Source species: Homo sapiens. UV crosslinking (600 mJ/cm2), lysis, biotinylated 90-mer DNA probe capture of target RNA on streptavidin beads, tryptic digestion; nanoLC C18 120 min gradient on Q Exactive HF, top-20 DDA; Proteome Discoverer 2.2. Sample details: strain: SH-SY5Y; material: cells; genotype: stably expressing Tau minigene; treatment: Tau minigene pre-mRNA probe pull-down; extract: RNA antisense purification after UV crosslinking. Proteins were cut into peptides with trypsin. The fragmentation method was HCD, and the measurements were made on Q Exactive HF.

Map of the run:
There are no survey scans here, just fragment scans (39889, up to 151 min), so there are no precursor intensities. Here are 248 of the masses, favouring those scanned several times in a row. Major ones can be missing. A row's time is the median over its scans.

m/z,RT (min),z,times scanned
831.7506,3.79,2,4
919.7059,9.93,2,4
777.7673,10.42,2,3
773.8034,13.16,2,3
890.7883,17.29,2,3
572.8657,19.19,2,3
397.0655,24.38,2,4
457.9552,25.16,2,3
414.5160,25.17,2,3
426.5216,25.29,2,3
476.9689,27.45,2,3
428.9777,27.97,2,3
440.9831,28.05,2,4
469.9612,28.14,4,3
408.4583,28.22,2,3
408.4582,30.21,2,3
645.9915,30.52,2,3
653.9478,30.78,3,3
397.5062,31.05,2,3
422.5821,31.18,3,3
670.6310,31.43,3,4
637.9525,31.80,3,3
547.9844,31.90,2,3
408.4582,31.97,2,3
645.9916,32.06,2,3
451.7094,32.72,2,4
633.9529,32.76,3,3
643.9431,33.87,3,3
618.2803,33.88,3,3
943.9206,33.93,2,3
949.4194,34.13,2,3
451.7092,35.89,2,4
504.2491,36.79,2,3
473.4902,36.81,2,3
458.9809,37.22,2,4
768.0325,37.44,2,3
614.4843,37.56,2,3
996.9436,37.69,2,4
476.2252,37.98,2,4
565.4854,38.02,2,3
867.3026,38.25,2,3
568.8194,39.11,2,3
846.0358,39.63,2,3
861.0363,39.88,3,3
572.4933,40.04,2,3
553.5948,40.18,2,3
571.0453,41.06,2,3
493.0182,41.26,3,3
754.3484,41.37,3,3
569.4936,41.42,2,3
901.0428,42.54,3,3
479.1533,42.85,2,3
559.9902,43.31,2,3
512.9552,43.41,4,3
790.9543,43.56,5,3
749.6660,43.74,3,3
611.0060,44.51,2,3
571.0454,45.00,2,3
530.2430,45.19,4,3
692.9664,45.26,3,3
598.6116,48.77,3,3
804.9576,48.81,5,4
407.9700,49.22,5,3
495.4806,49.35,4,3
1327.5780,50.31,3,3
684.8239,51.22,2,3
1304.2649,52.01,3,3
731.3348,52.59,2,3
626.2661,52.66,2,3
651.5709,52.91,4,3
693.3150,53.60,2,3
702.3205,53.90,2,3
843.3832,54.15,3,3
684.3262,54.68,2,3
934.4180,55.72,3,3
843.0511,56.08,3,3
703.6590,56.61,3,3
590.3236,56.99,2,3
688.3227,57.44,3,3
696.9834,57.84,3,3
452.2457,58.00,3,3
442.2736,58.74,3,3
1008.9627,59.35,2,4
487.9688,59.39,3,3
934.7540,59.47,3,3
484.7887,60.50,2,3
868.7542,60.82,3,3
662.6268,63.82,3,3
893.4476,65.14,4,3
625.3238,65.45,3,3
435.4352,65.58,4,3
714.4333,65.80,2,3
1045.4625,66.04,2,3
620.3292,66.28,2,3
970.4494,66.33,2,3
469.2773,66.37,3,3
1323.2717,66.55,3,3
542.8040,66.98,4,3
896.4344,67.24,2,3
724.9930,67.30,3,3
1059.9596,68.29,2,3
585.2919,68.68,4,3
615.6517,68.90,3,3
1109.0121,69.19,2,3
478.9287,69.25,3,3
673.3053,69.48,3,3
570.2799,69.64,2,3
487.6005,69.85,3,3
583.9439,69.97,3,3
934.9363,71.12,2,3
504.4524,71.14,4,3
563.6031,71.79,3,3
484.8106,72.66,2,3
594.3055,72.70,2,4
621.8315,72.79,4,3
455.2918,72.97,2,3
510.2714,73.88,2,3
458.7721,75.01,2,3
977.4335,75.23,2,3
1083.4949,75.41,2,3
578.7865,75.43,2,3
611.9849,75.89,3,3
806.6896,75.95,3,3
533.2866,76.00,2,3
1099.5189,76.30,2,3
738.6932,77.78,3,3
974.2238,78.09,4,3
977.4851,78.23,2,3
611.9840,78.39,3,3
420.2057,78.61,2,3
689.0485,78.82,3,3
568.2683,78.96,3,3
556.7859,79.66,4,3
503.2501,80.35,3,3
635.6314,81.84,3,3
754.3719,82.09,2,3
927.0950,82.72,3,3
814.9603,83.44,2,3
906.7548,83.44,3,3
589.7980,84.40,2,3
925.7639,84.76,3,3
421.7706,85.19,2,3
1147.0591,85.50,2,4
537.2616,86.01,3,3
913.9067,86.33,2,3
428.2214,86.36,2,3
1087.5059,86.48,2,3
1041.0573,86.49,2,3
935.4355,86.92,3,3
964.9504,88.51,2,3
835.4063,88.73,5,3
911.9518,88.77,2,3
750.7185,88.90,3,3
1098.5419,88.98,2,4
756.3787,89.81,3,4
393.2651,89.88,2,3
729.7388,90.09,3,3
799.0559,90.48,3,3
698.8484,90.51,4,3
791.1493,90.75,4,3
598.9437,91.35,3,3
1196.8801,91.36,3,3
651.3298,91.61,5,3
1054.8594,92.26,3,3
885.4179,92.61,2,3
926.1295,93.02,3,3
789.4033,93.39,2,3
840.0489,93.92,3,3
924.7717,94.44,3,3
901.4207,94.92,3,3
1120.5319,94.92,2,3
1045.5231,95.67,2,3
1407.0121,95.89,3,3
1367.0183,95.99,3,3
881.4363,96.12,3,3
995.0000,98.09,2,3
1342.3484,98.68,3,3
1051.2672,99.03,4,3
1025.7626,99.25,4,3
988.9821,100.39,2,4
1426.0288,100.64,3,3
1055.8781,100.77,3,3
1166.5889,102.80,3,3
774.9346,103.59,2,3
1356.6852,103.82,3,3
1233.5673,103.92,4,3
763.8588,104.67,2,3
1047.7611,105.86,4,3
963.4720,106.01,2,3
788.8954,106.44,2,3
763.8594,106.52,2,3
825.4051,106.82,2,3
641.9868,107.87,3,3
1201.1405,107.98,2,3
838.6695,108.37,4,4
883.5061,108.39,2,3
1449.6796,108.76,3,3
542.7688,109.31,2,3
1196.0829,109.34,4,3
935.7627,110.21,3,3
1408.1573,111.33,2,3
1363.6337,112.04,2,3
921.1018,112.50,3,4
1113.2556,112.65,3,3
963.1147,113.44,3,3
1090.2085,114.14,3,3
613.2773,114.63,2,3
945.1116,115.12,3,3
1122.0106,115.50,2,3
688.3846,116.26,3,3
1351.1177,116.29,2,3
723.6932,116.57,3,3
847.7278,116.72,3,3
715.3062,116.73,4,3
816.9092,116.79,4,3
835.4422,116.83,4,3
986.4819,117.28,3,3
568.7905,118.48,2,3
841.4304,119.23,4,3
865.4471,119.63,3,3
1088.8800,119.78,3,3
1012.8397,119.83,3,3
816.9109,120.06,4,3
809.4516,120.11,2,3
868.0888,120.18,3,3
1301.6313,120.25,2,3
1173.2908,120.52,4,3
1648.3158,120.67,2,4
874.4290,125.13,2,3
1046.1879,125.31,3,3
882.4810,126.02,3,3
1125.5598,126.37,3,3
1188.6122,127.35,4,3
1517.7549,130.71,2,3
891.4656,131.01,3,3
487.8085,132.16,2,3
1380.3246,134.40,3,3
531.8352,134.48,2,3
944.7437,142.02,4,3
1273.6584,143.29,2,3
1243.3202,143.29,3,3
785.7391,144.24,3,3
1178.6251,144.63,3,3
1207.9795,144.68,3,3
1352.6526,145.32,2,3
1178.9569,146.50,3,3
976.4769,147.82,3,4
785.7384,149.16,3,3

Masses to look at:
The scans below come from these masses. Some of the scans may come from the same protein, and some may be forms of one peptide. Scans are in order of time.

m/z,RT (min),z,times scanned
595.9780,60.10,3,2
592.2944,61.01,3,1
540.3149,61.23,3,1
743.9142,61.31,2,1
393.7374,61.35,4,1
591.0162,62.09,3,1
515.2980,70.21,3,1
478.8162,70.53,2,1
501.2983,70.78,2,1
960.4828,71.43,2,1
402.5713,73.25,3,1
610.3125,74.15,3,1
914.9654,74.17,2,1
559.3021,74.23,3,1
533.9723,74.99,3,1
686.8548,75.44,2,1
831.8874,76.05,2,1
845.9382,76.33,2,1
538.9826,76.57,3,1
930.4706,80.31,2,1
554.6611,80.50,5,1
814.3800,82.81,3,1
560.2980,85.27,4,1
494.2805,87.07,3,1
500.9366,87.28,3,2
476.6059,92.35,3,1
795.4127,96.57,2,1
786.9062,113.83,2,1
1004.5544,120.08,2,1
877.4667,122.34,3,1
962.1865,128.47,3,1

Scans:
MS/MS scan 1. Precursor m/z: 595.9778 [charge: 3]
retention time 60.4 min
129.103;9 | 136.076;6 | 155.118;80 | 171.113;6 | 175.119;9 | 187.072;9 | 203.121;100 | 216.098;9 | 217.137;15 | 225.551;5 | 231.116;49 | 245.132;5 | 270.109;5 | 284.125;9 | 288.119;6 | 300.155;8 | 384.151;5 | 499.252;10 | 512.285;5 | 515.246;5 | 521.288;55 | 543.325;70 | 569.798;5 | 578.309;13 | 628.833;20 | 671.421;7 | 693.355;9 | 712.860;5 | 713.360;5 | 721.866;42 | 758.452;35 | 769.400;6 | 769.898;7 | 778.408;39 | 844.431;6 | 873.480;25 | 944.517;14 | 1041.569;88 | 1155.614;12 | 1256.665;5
Sequence: VMLGETNPADSKPGTIR
Probability correct: 0.99
Also possible: none in contention
Protein: Nucleoside diphosphate kinase A (NME1, P15531) (or a close relative)
Matched peaks:
ion	m/z
y1	175.12
y5	543.33
y6	671.42
y7	758.45
y8	873.48
y9	944.52
y10	1041.57
y10++	521.29
y11	1155.61
y11++	578.31
y12	1256.67
y12++	628.83
y13++	693.36
y14++	721.87
y15++	778.41
b2	231.12
y10-H2O++	512.29
y11-NH3++	569.80
y14-H2O++	712.86
y15-H2O++	769.40
y15-NH3++	769.90
a2	203.12
int LG	171.11
int GE	187.07
int TN	216.10
int ML-CO	217.14
int ML	245.13
int GET-H2O	270.11
int PAD	284.13
int GET	288.12
int LGE	300.16
int PADSK	499.25
y14-H2O++ iso1	713.36

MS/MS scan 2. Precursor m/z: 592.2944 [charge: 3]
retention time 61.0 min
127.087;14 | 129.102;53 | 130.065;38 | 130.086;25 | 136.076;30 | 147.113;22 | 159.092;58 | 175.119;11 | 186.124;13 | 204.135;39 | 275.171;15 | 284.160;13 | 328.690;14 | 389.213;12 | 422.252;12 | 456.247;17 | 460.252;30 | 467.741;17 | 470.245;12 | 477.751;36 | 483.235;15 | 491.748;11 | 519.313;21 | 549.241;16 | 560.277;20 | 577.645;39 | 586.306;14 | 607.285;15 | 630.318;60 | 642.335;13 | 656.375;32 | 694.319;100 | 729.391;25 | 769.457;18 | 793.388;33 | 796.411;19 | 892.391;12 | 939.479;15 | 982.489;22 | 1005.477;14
Sequence: LK[+43.0058]HYGPGWVSM[+15.9949]ANAGK
Probability correct: 0.85
Also possible: [+43.0058]-LKHYGPGWVSM[+15.9949]ANAGK (confidence 0.05)
Positional isomers that this scan does not fully resolve.
Protein: Peptidyl-prolyl cis-trans isomerase B (PPIB, P23284)
Matched peaks, taking the likeliest candidate:
ion	m/z
y1	147.11
y2	204.14
y3	275.17
y4	389.21
y5	460.25
y6	607.29
y7	694.32
y8	793.39
b3	422.25
b5	642.34
b7	796.41
b8	982.49
b8++	491.75
y1-H2O	129.10
y1-NH3	130.09
y2-H2O	186.12
y7-CH4SO	630.32
y8-CH4SO	729.39
b8-NH3++	483.24
imm Y	136.08
imm W	159.09

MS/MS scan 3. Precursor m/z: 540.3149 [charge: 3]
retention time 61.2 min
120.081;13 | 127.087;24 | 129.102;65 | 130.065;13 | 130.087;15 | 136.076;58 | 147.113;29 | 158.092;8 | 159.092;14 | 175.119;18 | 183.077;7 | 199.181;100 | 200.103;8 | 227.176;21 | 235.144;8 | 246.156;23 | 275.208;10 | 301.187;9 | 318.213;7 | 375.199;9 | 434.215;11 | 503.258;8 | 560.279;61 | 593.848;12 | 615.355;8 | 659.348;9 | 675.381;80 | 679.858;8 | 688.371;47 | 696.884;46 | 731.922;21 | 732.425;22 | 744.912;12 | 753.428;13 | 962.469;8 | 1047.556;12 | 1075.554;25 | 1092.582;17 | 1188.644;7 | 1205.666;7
Sequence: LLYNRPGTVSSLK[+43.0058]K
Probability correct: 0.30
Also possible: none in contention
Protein: Protein DEK (DEK, P35659), if the peptide is right
Matched peaks:
ion	m/z
y1	147.11
y2	318.21
y11++	615.36
y12++	696.88
y13++	753.43
b2	227.18
b11	1188.64
y1-H2O	129.10
y1-NH3	130.09
y2-NH3	301.19
y12-NH3++	688.37
y13-NH3++	744.91
a2	199.18
int YNR	434.22
imm Y	136.08

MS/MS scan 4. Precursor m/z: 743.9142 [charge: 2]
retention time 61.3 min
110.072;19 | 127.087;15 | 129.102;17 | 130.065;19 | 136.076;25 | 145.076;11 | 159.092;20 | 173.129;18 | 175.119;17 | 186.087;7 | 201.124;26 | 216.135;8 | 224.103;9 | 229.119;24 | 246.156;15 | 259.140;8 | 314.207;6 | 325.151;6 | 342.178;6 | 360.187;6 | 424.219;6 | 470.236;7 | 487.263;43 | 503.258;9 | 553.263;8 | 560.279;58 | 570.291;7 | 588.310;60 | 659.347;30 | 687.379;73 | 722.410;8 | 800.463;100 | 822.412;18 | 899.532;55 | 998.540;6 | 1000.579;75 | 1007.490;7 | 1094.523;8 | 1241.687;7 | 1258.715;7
Sequence: VESK[+43.0058]TVIVTPSQR
Probability correct: 0.90
Also possible: none in contention
Protein: Phosphoenolpyruvate carboxykinase [GTP], mitochondrial (PCK2, Q16822)
Matched peaks:
ion	m/z
y1	175.12
y4	487.26
y11	1258.72
b2	229.12
b5	588.31
b6	687.38
b7	800.46
b8	899.53
b9	1000.58
y4-NH3	470.24
y11-NH3	1241.69
b5-H2O	570.29
a2	201.12

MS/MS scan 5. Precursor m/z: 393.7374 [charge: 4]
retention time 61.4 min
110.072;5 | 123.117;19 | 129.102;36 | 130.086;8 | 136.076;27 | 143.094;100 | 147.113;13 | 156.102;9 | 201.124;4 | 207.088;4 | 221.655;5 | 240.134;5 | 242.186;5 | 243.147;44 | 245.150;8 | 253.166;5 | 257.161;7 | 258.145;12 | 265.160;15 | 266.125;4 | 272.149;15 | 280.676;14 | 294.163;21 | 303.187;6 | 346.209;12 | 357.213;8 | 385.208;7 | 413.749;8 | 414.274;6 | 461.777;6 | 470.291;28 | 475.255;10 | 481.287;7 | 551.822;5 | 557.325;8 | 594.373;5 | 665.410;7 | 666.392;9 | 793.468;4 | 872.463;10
Sequence: LKDLYIRPNIAQK
Probability correct: 0.99
Also possible: none in contention
Protein: FACT complex subunit SPT16 (SUPT16H, Q9Y5B9)
Matched peaks:
ion	m/z
y1	147.11
y3	346.21
y7++	413.75
y9++	551.82
b2	242.19
b3	357.21
b9++	557.33
y1-H2O	129.10
y1-NH3	130.09
y2-H2O	257.16
y2-NH3	258.15
y8-NH3++	461.78
int IRPN	481.29
imm Y	136.08

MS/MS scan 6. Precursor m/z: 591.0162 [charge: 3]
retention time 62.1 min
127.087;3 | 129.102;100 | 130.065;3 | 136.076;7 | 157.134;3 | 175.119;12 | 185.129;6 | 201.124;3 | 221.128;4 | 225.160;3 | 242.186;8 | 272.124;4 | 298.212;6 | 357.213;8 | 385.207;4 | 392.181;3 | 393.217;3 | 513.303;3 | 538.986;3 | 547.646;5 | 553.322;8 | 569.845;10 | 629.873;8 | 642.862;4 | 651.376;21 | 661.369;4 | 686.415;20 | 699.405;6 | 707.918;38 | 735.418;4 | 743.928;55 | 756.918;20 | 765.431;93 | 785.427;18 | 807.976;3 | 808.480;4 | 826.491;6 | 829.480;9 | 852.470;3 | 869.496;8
Compared with scan 5, the neutral mass is about 199.11 Da heavier. The peaks in common include scan 5's b2 and b3. Shifted by that mass, divided by the ion's charge: that scan's y7++ to 513.30 (y8++ here), y9++ to 651.38 (y10++ here).
Sequence: LKDLYIRPNIAQK[+43.0058]R
Probability correct: 0.70
Also possible: none in contention
Protein: FACT complex subunit SPT16 (SUPT16H, Q9Y5B9), if the peptide is right
Matched peaks:
ion	m/z
y1	175.12
y7	869.50
y8++	513.30
y9++	569.85
y10++	651.38
y11++	707.92
y12++	765.43
y13++	829.48
y13+++	553.32
b2	242.19
b3	357.21
y7-NH3	852.47
y10-NH3++	642.86
y11-NH3++	699.41
y12-NH3++	756.92
b2-NH3	225.16
int IA-CO	157.13
int IA	185.13
int DLY	392.18
imm Y	136.08

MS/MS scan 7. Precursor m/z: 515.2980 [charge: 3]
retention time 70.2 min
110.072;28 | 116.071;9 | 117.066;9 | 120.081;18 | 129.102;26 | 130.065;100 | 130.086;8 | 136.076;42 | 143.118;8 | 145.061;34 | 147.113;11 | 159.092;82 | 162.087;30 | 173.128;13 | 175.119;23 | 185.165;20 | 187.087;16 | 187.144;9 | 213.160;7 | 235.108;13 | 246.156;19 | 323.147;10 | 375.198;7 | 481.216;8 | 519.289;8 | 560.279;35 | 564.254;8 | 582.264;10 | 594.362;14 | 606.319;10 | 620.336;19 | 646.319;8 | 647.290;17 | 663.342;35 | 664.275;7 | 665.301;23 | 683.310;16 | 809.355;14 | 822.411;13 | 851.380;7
Sequence: VLQATVVAVGSGSK[+43.0058]GK
Probability correct: 0.40
Also possible: none in contention
Protein: 10 kDa heat shock protein, mitochondrial (HSPE1, P61604), if the peptide is right
Matched peaks:
ion	m/z
y1	147.11
y5	519.29
y6	606.32
y7	663.34
b2	213.16
y1-H2O	129.10
y1-NH3	130.09
y7-NH3	646.32
b6-H2O	594.36
a2	185.17

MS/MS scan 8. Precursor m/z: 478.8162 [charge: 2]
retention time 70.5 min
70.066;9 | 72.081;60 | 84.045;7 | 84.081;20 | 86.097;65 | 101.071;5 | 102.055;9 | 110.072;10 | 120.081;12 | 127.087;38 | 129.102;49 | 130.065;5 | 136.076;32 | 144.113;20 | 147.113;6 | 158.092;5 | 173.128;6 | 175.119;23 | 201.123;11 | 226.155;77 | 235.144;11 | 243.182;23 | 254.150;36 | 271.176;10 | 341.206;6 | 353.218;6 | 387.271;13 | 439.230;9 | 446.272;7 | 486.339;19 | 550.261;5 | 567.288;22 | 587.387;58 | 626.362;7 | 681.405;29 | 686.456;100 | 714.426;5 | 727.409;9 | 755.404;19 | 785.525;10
Sequence: K[+43.0058]VVTVLVR
Probability correct: 0.85
Also possible: none in contention
Protein: Dopamine beta-hydroxylase (DBH, P09172)
Matched peaks:
ion	m/z
y1	175.12
y3	387.27
y4	486.34
y5	587.39
y6	686.46
y7	785.53
b2	271.18
y1-NH3	158.09
b2-NH3	254.15
b3-NH3	353.22
a1	144.11
a2	243.18
int VT-CO	173.13
int VT	201.12
imm V	72.08
imm L/I	86.10

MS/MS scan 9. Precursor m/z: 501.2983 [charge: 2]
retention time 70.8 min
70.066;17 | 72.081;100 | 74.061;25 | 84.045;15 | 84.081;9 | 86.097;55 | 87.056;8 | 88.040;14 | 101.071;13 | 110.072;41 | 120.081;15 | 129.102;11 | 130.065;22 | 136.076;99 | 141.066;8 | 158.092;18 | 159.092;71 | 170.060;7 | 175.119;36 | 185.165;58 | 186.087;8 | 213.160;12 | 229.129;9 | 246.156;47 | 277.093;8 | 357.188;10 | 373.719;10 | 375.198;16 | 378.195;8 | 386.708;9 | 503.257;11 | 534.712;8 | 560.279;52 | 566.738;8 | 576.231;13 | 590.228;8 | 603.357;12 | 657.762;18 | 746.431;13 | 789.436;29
Sequence: VIWGK[+43.0058]VTR
Probability correct: 0.40
Also possible: none in contention
Protein: Large ribosomal subunit protein eL33 (RPL35A, P18077), if the peptide is right
Matched peaks:
ion	m/z
y1	175.12
y5	603.36
y6	789.44
b2	213.16
y1-NH3	158.09
y6-NH3++	386.71
a2	185.17
int GK[+43.0058]	229.13
imm V	72.08
imm T	74.06
imm L/I	86.10
imm W	159.09

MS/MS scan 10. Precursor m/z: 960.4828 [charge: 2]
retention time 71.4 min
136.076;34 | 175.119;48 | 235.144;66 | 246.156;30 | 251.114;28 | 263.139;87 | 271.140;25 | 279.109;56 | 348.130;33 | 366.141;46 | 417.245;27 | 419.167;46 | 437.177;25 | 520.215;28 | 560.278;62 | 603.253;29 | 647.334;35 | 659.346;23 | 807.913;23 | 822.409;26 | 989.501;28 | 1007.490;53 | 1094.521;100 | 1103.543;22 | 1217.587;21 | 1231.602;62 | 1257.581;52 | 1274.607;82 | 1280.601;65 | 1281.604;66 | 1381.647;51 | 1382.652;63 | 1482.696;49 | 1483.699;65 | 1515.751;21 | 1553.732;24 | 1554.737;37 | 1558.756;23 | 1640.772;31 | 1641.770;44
Sequence: VYVGNLGNNGNK[+43.0058]TELER
Probability correct: 0.85
Also possible: none in contention
Protein: Serine/arginine-rich splicing factor 3 (SRSF3, P84103)
Matched peaks:
ion	m/z
y1	175.12
y3	417.25
y5	647.33
y8	989.50
y9	1103.54
y10	1217.59
y11	1274.61
y14	1558.76
b2	263.14
y11-NH3	1257.58
a2	235.14
int VGN	271.14
imm Y	136.08

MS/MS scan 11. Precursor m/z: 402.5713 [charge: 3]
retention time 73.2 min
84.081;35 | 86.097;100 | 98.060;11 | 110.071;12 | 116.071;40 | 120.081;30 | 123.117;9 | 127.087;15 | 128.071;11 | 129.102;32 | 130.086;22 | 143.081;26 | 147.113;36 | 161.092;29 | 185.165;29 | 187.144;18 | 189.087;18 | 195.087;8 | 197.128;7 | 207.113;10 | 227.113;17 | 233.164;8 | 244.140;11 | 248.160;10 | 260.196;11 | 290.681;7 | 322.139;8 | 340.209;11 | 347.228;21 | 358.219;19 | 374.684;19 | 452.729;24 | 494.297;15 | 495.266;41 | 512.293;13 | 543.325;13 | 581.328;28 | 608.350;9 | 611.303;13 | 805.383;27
Sequence: SRPK[+43.0058]LSFSLK
Probability correct: 0.90
Also possible: none in contention
Protein: Arginine and glutamate-rich protein 1 (ARGLU1, Q9NWB6)
Matched peaks:
ion	m/z
y1	147.11
y2	260.20
y3	347.23
y4	494.30
y5	581.33
b2	244.14
b4	512.29
y1-H2O	129.10
y1-NH3	130.09
b2-NH3	227.11
b4-NH3	495.27
b5-NH3	608.35
int SFS	322.14
imm K-NH3	84.08
imm L/I	86.10
imm F	120.08

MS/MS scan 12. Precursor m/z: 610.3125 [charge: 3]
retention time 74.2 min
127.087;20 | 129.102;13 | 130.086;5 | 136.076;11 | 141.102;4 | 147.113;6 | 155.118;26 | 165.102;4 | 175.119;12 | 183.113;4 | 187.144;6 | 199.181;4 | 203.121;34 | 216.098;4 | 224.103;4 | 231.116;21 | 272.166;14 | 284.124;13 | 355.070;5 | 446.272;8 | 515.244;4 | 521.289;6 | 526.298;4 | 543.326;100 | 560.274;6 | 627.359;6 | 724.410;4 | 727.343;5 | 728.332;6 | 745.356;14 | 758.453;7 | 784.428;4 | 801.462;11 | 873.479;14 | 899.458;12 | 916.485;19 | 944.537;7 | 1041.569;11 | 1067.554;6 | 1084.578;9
Sequence: VMLGETNPADSK[+43.0058]PGTIR
Probability correct: 0.40
Also possible: none in contention
Protein: Nucleoside diphosphate kinase A (NME1, P15531) (or a close relative), if the peptide is right
Matched peaks:
ion	m/z
y1	175.12
y4	446.27
y5	543.33
y5++	272.17
y7	801.46
y8	916.49
y10	1084.58
b2	231.12
b7	745.36
y5-NH3	526.30
y7-NH3	784.43
y8-NH3	899.46
y10-NH3	1067.55
b7-H2O	727.34
b7-NH3	728.33
a2	203.12
int TN	216.10
int PAD	284.12

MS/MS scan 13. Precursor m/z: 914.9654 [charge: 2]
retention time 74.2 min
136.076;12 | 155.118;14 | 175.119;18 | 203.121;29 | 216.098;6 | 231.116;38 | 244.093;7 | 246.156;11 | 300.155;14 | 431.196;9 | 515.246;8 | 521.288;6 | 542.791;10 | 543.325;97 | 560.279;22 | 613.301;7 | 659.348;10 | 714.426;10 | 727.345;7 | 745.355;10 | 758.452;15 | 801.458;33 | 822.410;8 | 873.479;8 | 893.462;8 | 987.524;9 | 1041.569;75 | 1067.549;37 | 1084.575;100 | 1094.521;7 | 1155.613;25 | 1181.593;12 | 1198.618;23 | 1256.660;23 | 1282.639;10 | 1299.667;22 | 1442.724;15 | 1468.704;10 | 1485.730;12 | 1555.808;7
Against scan 1, the neutral mass is about 43.00 Da heavier. Recurring here: scan 1's b2, y1 and y5. Shifted by that mass, divided by the ion's charge: scan 1's y6 to 714.43, y7 to 801.46, y9 to 987.52, y10 to 1084.58, y10++ to 542.79.
Sequence: VMLGETNPADSK[+43.0058]PGTIR
Probability correct: 0.90
Also possible: none in contention
Protein: Nucleoside diphosphate kinase A (NME1, P15531) (or a close relative)
Matched peaks:
ion	m/z
y1	175.12
y5	543.33
y6	714.43
y7	801.46
y9	987.52
y10	1084.58
y10++	542.79
y11	1198.62
y12	1299.67
y14	1485.73
b2	231.12
b7	745.36
y10-NH3	1067.55
y11-NH3	1181.59
y12-NH3	1282.64
y14-NH3	1468.70
b6-H2O	613.30
b7-H2O	727.35
a2	203.12
int TN	216.10
int LGE	300.16
int MLGE	431.20

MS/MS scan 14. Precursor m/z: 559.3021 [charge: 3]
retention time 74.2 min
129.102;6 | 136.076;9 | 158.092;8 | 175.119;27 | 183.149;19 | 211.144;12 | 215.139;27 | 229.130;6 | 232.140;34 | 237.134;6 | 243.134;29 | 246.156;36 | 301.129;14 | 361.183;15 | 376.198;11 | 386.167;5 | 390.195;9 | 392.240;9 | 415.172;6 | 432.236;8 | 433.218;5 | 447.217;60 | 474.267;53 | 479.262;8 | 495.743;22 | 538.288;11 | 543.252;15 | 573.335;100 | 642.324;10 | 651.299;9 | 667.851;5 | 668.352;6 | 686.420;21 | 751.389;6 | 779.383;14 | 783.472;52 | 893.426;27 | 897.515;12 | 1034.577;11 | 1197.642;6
Sequence: LEVHYHNPLVIEGR
Probability correct: 0.99
Also possible: none in contention
Protein: Dopamine beta-hydroxylase (DBH, P09172)
Matched peaks:
ion	m/z
y1	175.12
y2	232.14
y3	361.18
y4	474.27
y5	573.34
y6	686.42
y7	783.47
y7++	392.24
y8	897.52
y9	1034.58
y10	1197.64
y11++	667.85
b2	243.13
b4	479.26
b5	642.32
b6	779.38
b6++	390.20
b7	893.43
b7++	447.22
b8++	495.74
b13++	751.39
y1-NH3	158.09
a2	215.14
int PL-CO	183.15
int PL	211.14
int VH	237.13
int HY	301.13
int YHN	415.17
imm Y	136.08
y11++ iso1	668.35

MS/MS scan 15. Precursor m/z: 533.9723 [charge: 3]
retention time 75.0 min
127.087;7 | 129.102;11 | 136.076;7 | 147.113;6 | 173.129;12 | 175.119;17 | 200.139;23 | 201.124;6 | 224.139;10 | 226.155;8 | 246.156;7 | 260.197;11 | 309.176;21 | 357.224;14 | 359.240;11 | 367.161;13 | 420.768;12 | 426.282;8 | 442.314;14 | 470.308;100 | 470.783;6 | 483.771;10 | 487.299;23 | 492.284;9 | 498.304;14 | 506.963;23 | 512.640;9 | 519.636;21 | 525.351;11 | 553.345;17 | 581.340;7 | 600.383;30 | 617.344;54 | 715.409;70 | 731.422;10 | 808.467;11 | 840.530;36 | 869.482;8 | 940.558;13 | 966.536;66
Sequence: RVTIM[+15.9949]PK[+43.0058]DIQLAR
Probability correct: 0.90
Also possible: none in contention
Protein: Histone H3.3 (H3-3A, P84243) (or a close relative)
Matched peaks:
ion	m/z
y1	175.12
y2	246.16
y3	359.24
y4	487.30
y5	600.38
y6	715.41
y8++	492.28
b3	357.22
b4	470.31
b5	617.34
b5++	309.18
y7-NH3	869.48
y8-NH3	966.54
y8-NH3++	483.77
b5-CH4SO	553.35
a4	442.31
parent-CH4SO+++	512.64
int VT-CO	173.13
int VT	201.12

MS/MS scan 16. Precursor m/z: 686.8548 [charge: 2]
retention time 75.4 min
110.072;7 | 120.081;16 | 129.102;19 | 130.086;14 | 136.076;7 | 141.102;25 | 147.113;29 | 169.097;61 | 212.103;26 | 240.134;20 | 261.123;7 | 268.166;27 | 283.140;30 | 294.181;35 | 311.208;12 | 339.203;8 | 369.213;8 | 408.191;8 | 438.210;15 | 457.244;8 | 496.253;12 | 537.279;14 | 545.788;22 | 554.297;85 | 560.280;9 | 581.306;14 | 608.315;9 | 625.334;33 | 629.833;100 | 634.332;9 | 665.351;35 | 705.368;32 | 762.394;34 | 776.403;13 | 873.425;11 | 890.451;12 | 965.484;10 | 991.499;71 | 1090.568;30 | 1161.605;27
Sequence: no peptide assigned

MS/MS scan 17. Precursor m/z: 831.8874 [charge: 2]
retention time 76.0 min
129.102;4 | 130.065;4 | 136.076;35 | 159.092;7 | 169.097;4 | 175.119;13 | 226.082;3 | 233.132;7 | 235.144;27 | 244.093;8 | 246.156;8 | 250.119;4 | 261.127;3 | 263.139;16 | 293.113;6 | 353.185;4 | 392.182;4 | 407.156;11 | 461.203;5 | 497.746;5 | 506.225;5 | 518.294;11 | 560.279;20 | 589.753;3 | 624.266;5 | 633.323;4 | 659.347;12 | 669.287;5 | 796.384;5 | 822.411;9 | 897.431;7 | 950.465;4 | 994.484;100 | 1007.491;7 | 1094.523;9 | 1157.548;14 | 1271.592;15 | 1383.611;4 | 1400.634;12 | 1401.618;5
Sequence: VYENYPTYDLTER
Probability correct: 0.99
Also possible: none in contention
Protein: Protein DEK (DEK, P35659)
Matched peaks:
ion	m/z
y1	175.12
y4	518.29
y5	633.32
y6	796.38
y7	897.43
y8	994.48
y8++	497.75
y9	1157.55
y10	1271.59
y11	1400.63
b2	263.14
b3	392.18
b4	506.23
b5	669.29
y11-NH3	1383.61
a2	235.14
int EN-H2O	226.08
int EN	244.09
int YE	293.11
int YEN	407.16
imm Y	136.08

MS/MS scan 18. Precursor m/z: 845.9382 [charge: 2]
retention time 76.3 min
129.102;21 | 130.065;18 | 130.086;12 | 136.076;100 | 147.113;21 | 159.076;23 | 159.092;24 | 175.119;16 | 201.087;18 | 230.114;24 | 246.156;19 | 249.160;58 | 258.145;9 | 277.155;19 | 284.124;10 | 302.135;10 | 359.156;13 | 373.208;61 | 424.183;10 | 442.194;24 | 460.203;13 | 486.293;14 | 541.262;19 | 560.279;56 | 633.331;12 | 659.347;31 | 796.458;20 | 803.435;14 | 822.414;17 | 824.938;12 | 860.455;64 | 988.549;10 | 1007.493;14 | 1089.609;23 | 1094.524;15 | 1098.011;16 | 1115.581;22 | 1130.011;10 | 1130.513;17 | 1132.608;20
Sequence: SAAETVTK[+43.0058]GGIM[+15.9949]LPEK
Probability correct: 0.75
Also possible: none in contention
Protein: 10 kDa heat shock protein, mitochondrial (HSPE1, P61604), if the peptide is right
Matched peaks:
ion	m/z
y1	147.11
y3	373.21
y4	486.29
y5	633.33
y7	803.44
y8	860.46
y10	1132.61
b2	159.08
b3	230.11
b4	359.16
b5	460.20
y1-H2O	129.10
y1-NH3	130.09
y2-H2O	258.15
y8-CH4SO	796.46
y10-NH3	1115.58
b5-H2O	442.19
b6-H2O	541.26
int AET-H2O	284.12
int AET	302.14

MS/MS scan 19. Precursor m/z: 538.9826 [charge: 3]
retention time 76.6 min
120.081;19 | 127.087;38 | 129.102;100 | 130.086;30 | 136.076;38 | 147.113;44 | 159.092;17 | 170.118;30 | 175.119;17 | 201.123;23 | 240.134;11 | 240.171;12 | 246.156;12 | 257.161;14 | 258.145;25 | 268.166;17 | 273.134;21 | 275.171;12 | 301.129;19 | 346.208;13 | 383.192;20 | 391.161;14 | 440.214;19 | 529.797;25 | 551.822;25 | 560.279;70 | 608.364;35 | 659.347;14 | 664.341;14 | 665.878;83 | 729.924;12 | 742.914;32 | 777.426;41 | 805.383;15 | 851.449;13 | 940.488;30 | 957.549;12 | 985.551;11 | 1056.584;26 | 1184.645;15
Sequence: LK[+43.0058]DLYIRPNIAQK
Probability correct: 0.45
Also possible: [+43.0058]-LKDLYIRPNIAQK (confidence 0.35)
Positional isomers that this scan does not fully resolve.
Protein: FACT complex subunit SPT16 (SUPT16H, Q9Y5B9)
Matched peaks, taking the likeliest candidate:
ion	m/z
y1	147.11
y2	275.17
y3	346.21
y9++	551.82
y10++	608.36
y11++	665.88
y1-H2O	129.10
y1-NH3	130.09
y2-H2O	257.16
y2-NH3	258.15
y12-NH3++	742.91
b2-NH3	268.17
b3-NH3	383.19
b5-NH3	659.35
imm Y	136.08

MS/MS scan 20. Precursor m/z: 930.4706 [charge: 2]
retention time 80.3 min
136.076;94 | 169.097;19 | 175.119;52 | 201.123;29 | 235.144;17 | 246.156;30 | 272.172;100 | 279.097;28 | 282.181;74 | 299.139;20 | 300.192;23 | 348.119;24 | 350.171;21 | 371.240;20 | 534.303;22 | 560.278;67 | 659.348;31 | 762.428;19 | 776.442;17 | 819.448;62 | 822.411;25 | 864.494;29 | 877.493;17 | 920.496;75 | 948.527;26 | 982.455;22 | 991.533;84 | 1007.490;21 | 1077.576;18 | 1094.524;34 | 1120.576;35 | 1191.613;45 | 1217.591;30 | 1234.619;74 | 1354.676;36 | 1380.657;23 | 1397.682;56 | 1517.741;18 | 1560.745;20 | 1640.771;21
Sequence: ISVYYNEATGGK[+43.0058]YVPR
Probability correct: 0.90
Also possible: none in contention
Protein: Tubulin beta chain (TUBB, P07437)
Matched peaks:
ion	m/z
y1	175.12
y2	272.17
y3	371.24
y4	534.30
y6	762.43
y7	819.45
y8	920.50
y9	991.53
y10	1120.58
y11	1234.62
y12	1397.68
y13	1560.75
b2	201.12
b3	300.19
y11-NH3	1217.59
y12-NH3	1380.66
b3-H2O	282.18
int SVY	350.17
imm Y	136.08

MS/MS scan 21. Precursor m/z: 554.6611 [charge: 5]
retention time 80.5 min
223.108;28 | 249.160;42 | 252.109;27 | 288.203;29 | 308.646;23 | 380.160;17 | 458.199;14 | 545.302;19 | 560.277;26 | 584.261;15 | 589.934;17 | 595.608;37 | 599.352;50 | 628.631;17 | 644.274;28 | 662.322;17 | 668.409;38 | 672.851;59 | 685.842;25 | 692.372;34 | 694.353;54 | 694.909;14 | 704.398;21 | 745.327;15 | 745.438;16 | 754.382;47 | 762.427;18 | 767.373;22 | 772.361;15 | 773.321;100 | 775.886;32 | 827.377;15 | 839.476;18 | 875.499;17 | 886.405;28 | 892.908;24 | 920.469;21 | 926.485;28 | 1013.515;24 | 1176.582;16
Sequence: DGREWEIVNQDNHYSPHFQEIR
Probability correct: 0.99
Also possible: none in contention
Protein: Dopamine beta-hydroxylase (DBH, P09172)
Matched peaks:
ion	m/z
y2	288.20
y4	545.30
y5	692.37
y7	926.49
y8	1013.52
y9	1176.58
y14++	892.91
y14+++	595.61
y15+++	628.63
b4	458.20
b5	644.27
b6	773.32
b7	886.41
y13-NH3++	827.38
a6	745.33

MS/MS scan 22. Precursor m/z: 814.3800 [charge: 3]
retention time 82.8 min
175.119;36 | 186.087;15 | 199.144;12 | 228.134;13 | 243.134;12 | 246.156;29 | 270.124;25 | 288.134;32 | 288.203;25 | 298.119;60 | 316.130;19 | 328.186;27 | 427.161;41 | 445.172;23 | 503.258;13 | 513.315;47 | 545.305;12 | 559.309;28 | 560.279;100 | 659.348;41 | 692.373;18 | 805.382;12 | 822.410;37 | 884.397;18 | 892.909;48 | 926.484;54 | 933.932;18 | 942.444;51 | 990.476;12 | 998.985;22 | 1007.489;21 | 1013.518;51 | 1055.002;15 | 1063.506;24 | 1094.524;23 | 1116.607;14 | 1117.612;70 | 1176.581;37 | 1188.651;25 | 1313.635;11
Compared with scan 21, the neutral mass is about 328.15 Da lighter. Shared peaks include scan 21's y2, y4, y5, y7, y8, y9 and y14++. Moved by the same mass: that scan's b5 to 316.13 (b2 here), b6 to 445.17 (b3 here).
Sequence: EWEIVNQDNHYSPHFQEIR
Probability correct: 0.99
Also possible: none in contention
Protein: Dopamine beta-hydroxylase (DBH, P09172)
Matched peaks:
ion	m/z
y1	175.12
y2	288.20
y4	545.31
y5	692.37
y7	926.48
y8	1013.52
y9	1176.58
y10	1313.64
y14++	892.91
y15++	942.44
y16++	998.99
y17++	1063.51
b2	316.13
b3	445.17
y14-NH3++	884.40
y15-NH3++	933.93
y16-NH3++	990.48
y17-NH3++	1055.00
b2-H2O	298.12
b3-H2O	427.16
a2	288.13
int EI	243.13
Probably mixed in: VVEIAPAAHLDPQLR [z=2] - b2 199.14, b3 328.19, y4 513.32, b11 1116.61, y10 1117.61, y11 1188.65

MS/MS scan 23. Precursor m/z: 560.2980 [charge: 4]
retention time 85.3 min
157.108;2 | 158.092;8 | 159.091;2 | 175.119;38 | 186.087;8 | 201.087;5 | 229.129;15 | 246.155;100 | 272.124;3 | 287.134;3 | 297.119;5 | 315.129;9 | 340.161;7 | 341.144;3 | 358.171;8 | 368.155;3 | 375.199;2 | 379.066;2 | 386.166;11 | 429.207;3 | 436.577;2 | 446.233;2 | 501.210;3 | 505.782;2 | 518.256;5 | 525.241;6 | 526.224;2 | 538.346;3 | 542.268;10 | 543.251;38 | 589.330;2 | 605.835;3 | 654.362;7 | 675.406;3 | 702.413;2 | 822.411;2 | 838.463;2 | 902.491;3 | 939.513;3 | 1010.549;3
Sequence: EM[+15.9949]K[+43.0058]AIGIEPSLATYHHIIR
Probability correct: 0.35
Also possible: [+43.0058]-EM[+15.9949]KAIGIEPSLATYHHIIR (confidence 0.05)
Positional isomers that this scan does not fully resolve.
Protein: Small ribosomal subunit protein mS39 (PTCD3, Q96EY7), if the peptide is right
Matched peaks, taking the likeliest candidate:
ion	m/z
y1	175.12
y4	538.35
y5	675.41
y6	838.46
y7	939.51
y8	1010.55
y8++	505.78
y10++	605.84
y11++	654.36
y11+++	436.58
y1-H2O	157.11
y1-NH3	158.09
b4-H2O	501.21

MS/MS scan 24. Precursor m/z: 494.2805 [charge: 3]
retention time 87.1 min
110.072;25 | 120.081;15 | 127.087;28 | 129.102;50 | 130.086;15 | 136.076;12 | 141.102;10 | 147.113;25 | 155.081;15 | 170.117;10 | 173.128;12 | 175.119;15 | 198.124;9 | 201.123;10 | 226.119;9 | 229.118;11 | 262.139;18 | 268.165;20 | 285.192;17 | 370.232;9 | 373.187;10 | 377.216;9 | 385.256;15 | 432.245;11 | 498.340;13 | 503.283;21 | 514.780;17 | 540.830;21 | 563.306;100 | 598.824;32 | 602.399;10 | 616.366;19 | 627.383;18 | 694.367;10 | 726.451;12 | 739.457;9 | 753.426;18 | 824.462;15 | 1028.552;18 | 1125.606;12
Sequence: IK[+43.0058]APGFAHLAGLDK
Probability correct: 0.90
Also possible: none in contention
Protein: NADH dehydrogenase [ubiquinone] iron-sulfur protein 2, mitochondrial (NDUFS2, O75306)
Matched peaks:
ion	m/z
y1	147.11
y2	262.14
y4	432.25
y5	503.28
y6	616.37
y7	753.43
y7++	377.22
y8	824.46
y10	1028.55
y10++	514.78
y11	1125.61
y11++	563.31
y12++	598.82
b2	285.19
y1-H2O	129.10
y1-NH3	130.09
b2-NH3	268.17
int PG-CO	127.09
int PG	155.08
int LD-CO	201.12
int APG	226.12
int LD	229.12
int APGF	373.19
imm H	110.07
imm F	120.08

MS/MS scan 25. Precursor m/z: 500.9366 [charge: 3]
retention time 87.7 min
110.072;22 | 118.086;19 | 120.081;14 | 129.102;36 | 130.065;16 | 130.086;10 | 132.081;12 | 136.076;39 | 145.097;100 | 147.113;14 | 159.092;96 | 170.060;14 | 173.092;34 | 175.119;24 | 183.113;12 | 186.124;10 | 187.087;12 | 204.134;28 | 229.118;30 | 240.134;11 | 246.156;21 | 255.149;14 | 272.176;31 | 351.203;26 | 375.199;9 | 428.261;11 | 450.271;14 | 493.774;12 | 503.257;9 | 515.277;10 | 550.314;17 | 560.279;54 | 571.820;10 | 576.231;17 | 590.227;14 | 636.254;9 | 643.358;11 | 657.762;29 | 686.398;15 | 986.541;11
Sequence: [+43.0058]-TAWLDGKHVVFGK
Probability correct: 0.40
Also possible: TAWLDGK[+43.0058]HVVFGK (confidence 0.25)
Positional isomers that this scan does not fully resolve.
Protein: Peptidyl-prolyl cis-trans isomerase B (PPIB, P23284), if the peptide is right
Matched peaks, taking the likeliest candidate:
ion	m/z
y1	147.11
y2	204.13
y3	351.20
y4	450.27
y6	686.40
y9	986.54
y9++	493.77
y10++	550.31
y11++	643.36
y1-H2O	129.10
y1-NH3	130.09
y2-H2O	186.12
imm H	110.07
imm F	120.08
imm W	159.09

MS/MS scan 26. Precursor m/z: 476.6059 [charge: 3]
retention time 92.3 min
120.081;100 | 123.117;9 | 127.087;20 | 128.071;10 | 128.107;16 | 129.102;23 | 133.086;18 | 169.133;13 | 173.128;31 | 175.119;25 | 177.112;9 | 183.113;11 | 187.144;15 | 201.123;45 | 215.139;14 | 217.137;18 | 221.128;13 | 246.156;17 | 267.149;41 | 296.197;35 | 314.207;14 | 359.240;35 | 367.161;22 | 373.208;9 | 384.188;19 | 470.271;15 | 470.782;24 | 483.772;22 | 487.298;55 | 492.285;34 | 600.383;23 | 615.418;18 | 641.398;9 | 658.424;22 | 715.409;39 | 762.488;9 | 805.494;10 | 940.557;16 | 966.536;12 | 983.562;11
Compared with scan 15, the neutral mass is about 172.10 Da lighter. Shared peaks include that scan's y1, y2, y3, y4, y5, y6 and y8++.
Sequence: VTIMPK[+43.0058]DIQLAR
Probability correct: 0.90
Also possible: none in contention
Protein: Histone H3.3 (H3-3A, P84243) (or a close relative)
Matched peaks:
ion	m/z
y1	175.12
y2	246.16
y3	359.24
y4	487.30
y5	600.38
y6	715.41
y8	983.56
y8++	492.29
b2	201.12
b3	314.21
y4-NH3	470.27
y8-NH3	966.54
y8-NH3++	483.77
b2-H2O	183.11
b3-H2O	296.20
a2	173.13
int TI-CO	187.14
int TI	215.14
int PK[+43.0058]D	384.19

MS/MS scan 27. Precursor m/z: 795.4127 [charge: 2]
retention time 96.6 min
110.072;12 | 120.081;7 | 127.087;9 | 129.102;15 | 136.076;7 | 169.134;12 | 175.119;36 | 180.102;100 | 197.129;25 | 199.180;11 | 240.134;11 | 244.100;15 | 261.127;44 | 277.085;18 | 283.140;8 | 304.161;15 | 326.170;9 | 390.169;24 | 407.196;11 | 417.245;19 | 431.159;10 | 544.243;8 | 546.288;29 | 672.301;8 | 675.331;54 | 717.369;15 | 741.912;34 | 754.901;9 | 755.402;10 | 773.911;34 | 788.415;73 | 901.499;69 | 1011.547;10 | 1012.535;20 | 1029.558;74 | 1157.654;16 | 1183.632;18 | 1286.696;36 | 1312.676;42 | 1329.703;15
Sequence: IM[+15.9949]EK[+43.0058]QLLEELER
Probability correct: 0.90
Also possible: none in contention
Protein: Arginine and glutamate-rich protein 1 (ARGLU1, Q9NWB6)
Matched peaks:
ion	m/z
y1	175.12
y2	304.16
y3	417.25
y4	546.29
y5	675.33
y6	788.42
y7	901.50
y8	1029.56
y10	1329.70
b2	261.13
b3	390.17
y8-H2O	1011.55
y8-NH3	1012.54
y9-NH3	1183.63
y10-NH3	1312.68
b2-CH4SO	197.13
b3-CH4SO	326.17
b4-NH3	544.24
b5-NH3	672.30
int M[+15.9949]E	277.09

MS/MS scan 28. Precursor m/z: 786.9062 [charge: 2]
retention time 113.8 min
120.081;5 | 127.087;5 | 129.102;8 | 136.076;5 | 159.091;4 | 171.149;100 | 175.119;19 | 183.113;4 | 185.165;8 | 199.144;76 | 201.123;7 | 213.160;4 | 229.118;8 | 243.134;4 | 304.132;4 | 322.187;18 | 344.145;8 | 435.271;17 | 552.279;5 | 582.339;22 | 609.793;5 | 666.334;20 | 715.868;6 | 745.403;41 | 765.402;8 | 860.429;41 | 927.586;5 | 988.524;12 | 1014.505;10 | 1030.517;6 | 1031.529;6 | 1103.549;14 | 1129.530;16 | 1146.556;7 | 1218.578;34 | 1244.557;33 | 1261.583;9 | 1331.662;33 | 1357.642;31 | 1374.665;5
Sequence: none found

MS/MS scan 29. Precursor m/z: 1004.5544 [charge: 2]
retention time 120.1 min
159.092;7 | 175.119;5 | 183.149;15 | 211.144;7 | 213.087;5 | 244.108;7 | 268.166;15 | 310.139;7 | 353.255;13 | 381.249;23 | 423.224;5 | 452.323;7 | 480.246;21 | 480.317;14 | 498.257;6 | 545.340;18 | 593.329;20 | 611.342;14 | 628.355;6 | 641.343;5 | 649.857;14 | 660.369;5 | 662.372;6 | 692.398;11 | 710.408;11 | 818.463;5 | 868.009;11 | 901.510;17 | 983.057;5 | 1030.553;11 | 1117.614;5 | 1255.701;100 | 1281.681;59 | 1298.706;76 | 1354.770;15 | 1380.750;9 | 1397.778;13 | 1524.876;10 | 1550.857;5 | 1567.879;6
Sequence: ETPIGLVPK[+43.0058]EGALDLSGLR
Probability correct: 0.90
Also possible: none in contention
Protein: Phosphoenolpyruvate carboxykinase [GTP], mitochondrial (PCK2, Q16822)
Matched peaks:
ion	m/z
y1	175.12
y5	545.34
y6	660.37
y9	901.51
y10	1030.55
y12	1298.71
y12++	649.86
y13	1397.78
y15	1567.88
b5	498.26
b6	611.34
b7	710.41
y12-NH3	1281.68
y12-NH3++	641.34
y13-NH3	1380.75
y15-NH3	1550.86
b2-H2O	213.09
b3-H2O	310.14
b4-H2O	423.22
b5-H2O	480.25
b6-H2O	593.33
b7-H2O	692.40
int PI-CO	183.15
int PI	211.14
int PIG	268.17
int PIGL	381.25
int PIGLV	480.32

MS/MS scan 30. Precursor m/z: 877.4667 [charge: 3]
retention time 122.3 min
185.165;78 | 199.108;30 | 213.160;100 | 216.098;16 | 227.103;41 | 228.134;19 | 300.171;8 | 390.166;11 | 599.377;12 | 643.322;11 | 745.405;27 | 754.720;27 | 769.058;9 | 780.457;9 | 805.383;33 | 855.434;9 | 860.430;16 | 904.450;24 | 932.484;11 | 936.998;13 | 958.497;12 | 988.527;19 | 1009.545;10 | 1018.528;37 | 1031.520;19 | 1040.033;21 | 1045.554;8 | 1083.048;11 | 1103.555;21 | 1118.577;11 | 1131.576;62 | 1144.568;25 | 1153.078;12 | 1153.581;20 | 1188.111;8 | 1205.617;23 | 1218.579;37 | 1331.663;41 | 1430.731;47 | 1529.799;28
Sequence: VLLPEYGGTK[+43.0058]VVLDDKDYFLFR
Probability correct: 0.20
Also possible: [+43.0058]-VLLPEYGGTKVVLDDKDYFLFR (confidence 0.10)
Positional isomers that this scan does not fully resolve.
Protein: 10 kDa heat shock protein, mitochondrial (HSPE1, P61604), if the peptide is right
Matched peaks, taking the likeliest candidate:
ion	m/z
y5	745.41
y6	860.43
y7	988.53
y8	1103.56
y9	1218.58
y10	1331.66
y11	1430.73
y12	1529.80
y16++	958.50
y17++	1040.03
y19++	1153.08
y19+++	769.06
b2	213.16
y17-NH3++	1031.52
y19-NH3++	1144.57
a2	185.17
int PE-CO	199.11
int GGT	216.10
int PE	227.10
int PEY	390.17
y19++ iso1	1153.58

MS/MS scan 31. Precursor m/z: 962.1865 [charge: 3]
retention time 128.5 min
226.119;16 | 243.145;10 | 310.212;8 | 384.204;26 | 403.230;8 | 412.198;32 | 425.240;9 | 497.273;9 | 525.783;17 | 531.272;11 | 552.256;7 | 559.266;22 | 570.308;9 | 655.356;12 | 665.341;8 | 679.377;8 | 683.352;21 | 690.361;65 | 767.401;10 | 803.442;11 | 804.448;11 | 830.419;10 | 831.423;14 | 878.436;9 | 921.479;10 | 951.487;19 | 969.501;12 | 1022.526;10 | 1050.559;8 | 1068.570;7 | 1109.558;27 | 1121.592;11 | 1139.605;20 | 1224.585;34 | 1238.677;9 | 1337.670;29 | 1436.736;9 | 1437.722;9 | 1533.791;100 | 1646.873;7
Sequence: QILGQLDGGSVAVLPVIDSTNQYLLDR
Probability correct: 0.99
Also possible: none in contention
Protein: Bifunctional ligase/repressor BirA (birA, P06709, Escherichia coli), a common contaminant
Matched peaks:
ion	m/z
y3	403.23
y5	679.38
y7	921.48
y8	1022.53
y9	1109.56
y10	1224.59
y11	1337.67
y12	1436.74
y13	1533.79
y13++	767.40
y14	1646.87
b10	969.50
b11	1068.57
b12	1139.61
b13	1238.68
b10-H2O	951.49
b11-H2O	1050.56
b12-H2O	1121.59
int VLP	310.21
int PVID	425.24

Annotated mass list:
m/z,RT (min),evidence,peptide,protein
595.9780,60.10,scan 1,VMLGETNPADSKPGTIR,NME1 (or a close relative)
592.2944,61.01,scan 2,LK[+43.0058]HYGPGWVSM[+15.9949]ANAGK (site uncertain),PPIB
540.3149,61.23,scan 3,LLYNRPGTVSSLK[+43.0058]K (only a guess),"DEK, if the peptide is right"
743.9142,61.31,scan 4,VESK[+43.0058]TVIVTPSQR,PCK2
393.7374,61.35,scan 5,LKDLYIRPNIAQK,SUPT16H
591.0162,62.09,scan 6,LKDLYIRPNIAQK[+43.0058]R (uncertain),"SUPT16H, if the peptide is right"
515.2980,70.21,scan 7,VLQATVVAVGSGSK[+43.0058]GK (only a guess),"HSPE1, if the peptide is right"
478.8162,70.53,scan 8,K[+43.0058]VVTVLVR,DBH
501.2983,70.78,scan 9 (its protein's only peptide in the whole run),VIWGK[+43.0058]VTR (only a guess),"RPL35A, if the peptide is right (rests on one peptide)"
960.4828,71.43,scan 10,VYVGNLGNNGNK[+43.0058]TELER,SRSF3
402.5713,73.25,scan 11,SRPK[+43.0058]LSFSLK,ARGLU1
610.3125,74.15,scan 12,VMLGETNPADSK[+43.0058]PGTIR (only a guess),"NME1 (or a close relative), if the peptide is right"
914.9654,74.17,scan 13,VMLGETNPADSK[+43.0058]PGTIR,NME1 (or a close relative)
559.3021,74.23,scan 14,LEVHYHNPLVIEGR,DBH
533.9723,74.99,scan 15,RVTIM[+15.9949]PK[+43.0058]DIQLAR,H3-3A (or a close relative)
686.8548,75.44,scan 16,unknown,-
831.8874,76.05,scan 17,VYENYPTYDLTER,DEK
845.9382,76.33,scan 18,SAAETVTK[+43.0058]GGIM[+15.9949]LPEK (uncertain),"HSPE1, if the peptide is right"
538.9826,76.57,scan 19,LK[+43.0058]DLYIRPNIAQK (site uncertain),SUPT16H
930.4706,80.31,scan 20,ISVYYNEATGGK[+43.0058]YVPR,TUBB
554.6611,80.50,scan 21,DGREWEIVNQDNHYSPHFQEIR,DBH
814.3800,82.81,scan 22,EWEIVNQDNHYSPHFQEIR,DBH
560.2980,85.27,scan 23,EM[+15.9949]K[+43.0058]AIGIEPSLATYHHIIR (only a guess),"PTCD3, if the peptide is right"
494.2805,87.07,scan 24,IK[+43.0058]APGFAHLAGLDK,NDUFS2
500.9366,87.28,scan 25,[+43.0058]-TAWLDGKHVVFGK (only a guess),"PPIB, if the peptide is right"
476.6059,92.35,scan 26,VTIMPK[+43.0058]DIQLAR,H3-3A (or a close relative)
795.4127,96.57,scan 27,IM[+15.9949]EK[+43.0058]QLLEELER,ARGLU1
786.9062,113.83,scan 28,unknown,-
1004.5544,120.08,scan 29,ETPIGLVPK[+43.0058]EGALDLSGLR,PCK2
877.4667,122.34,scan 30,VLLPEYGGTK[+43.0058]VVLDDKDYFLFR (only a guess),"HSPE1, if the peptide is right"
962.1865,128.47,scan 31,QILGQLDGGSVAVLPVIDSTNQYLLDR,"birA of Escherichia coli, a contaminant"

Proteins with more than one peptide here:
- Scans 4 and 29: 2 peptides of Phosphoenolpyruvate carboxykinase [GTP], mitochondrial (PCK2, Q16822). These scans cover residues 105-117 and 570-588 of its 640 residues.
- Scans 8, 14, 21 and 22: 4 peptides of Dopamine beta-hydroxylase (DBH, P09172). These scans cover residues 330-343 and 419-448 of its 617 residues.
- Scans 11 and 27: 2 peptides of Arginine and glutamate-rich protein 1 (ARGLU1, Q9NWB6). These scans cover residues 167-178 and 261-270 of its 273 residues.
- Scans 15 and 26: 2 peptides of Histone H3.3 (H3-3A, P84243). These scans cover residues 117-129 of its 136 residues. Each could also come from a close relative.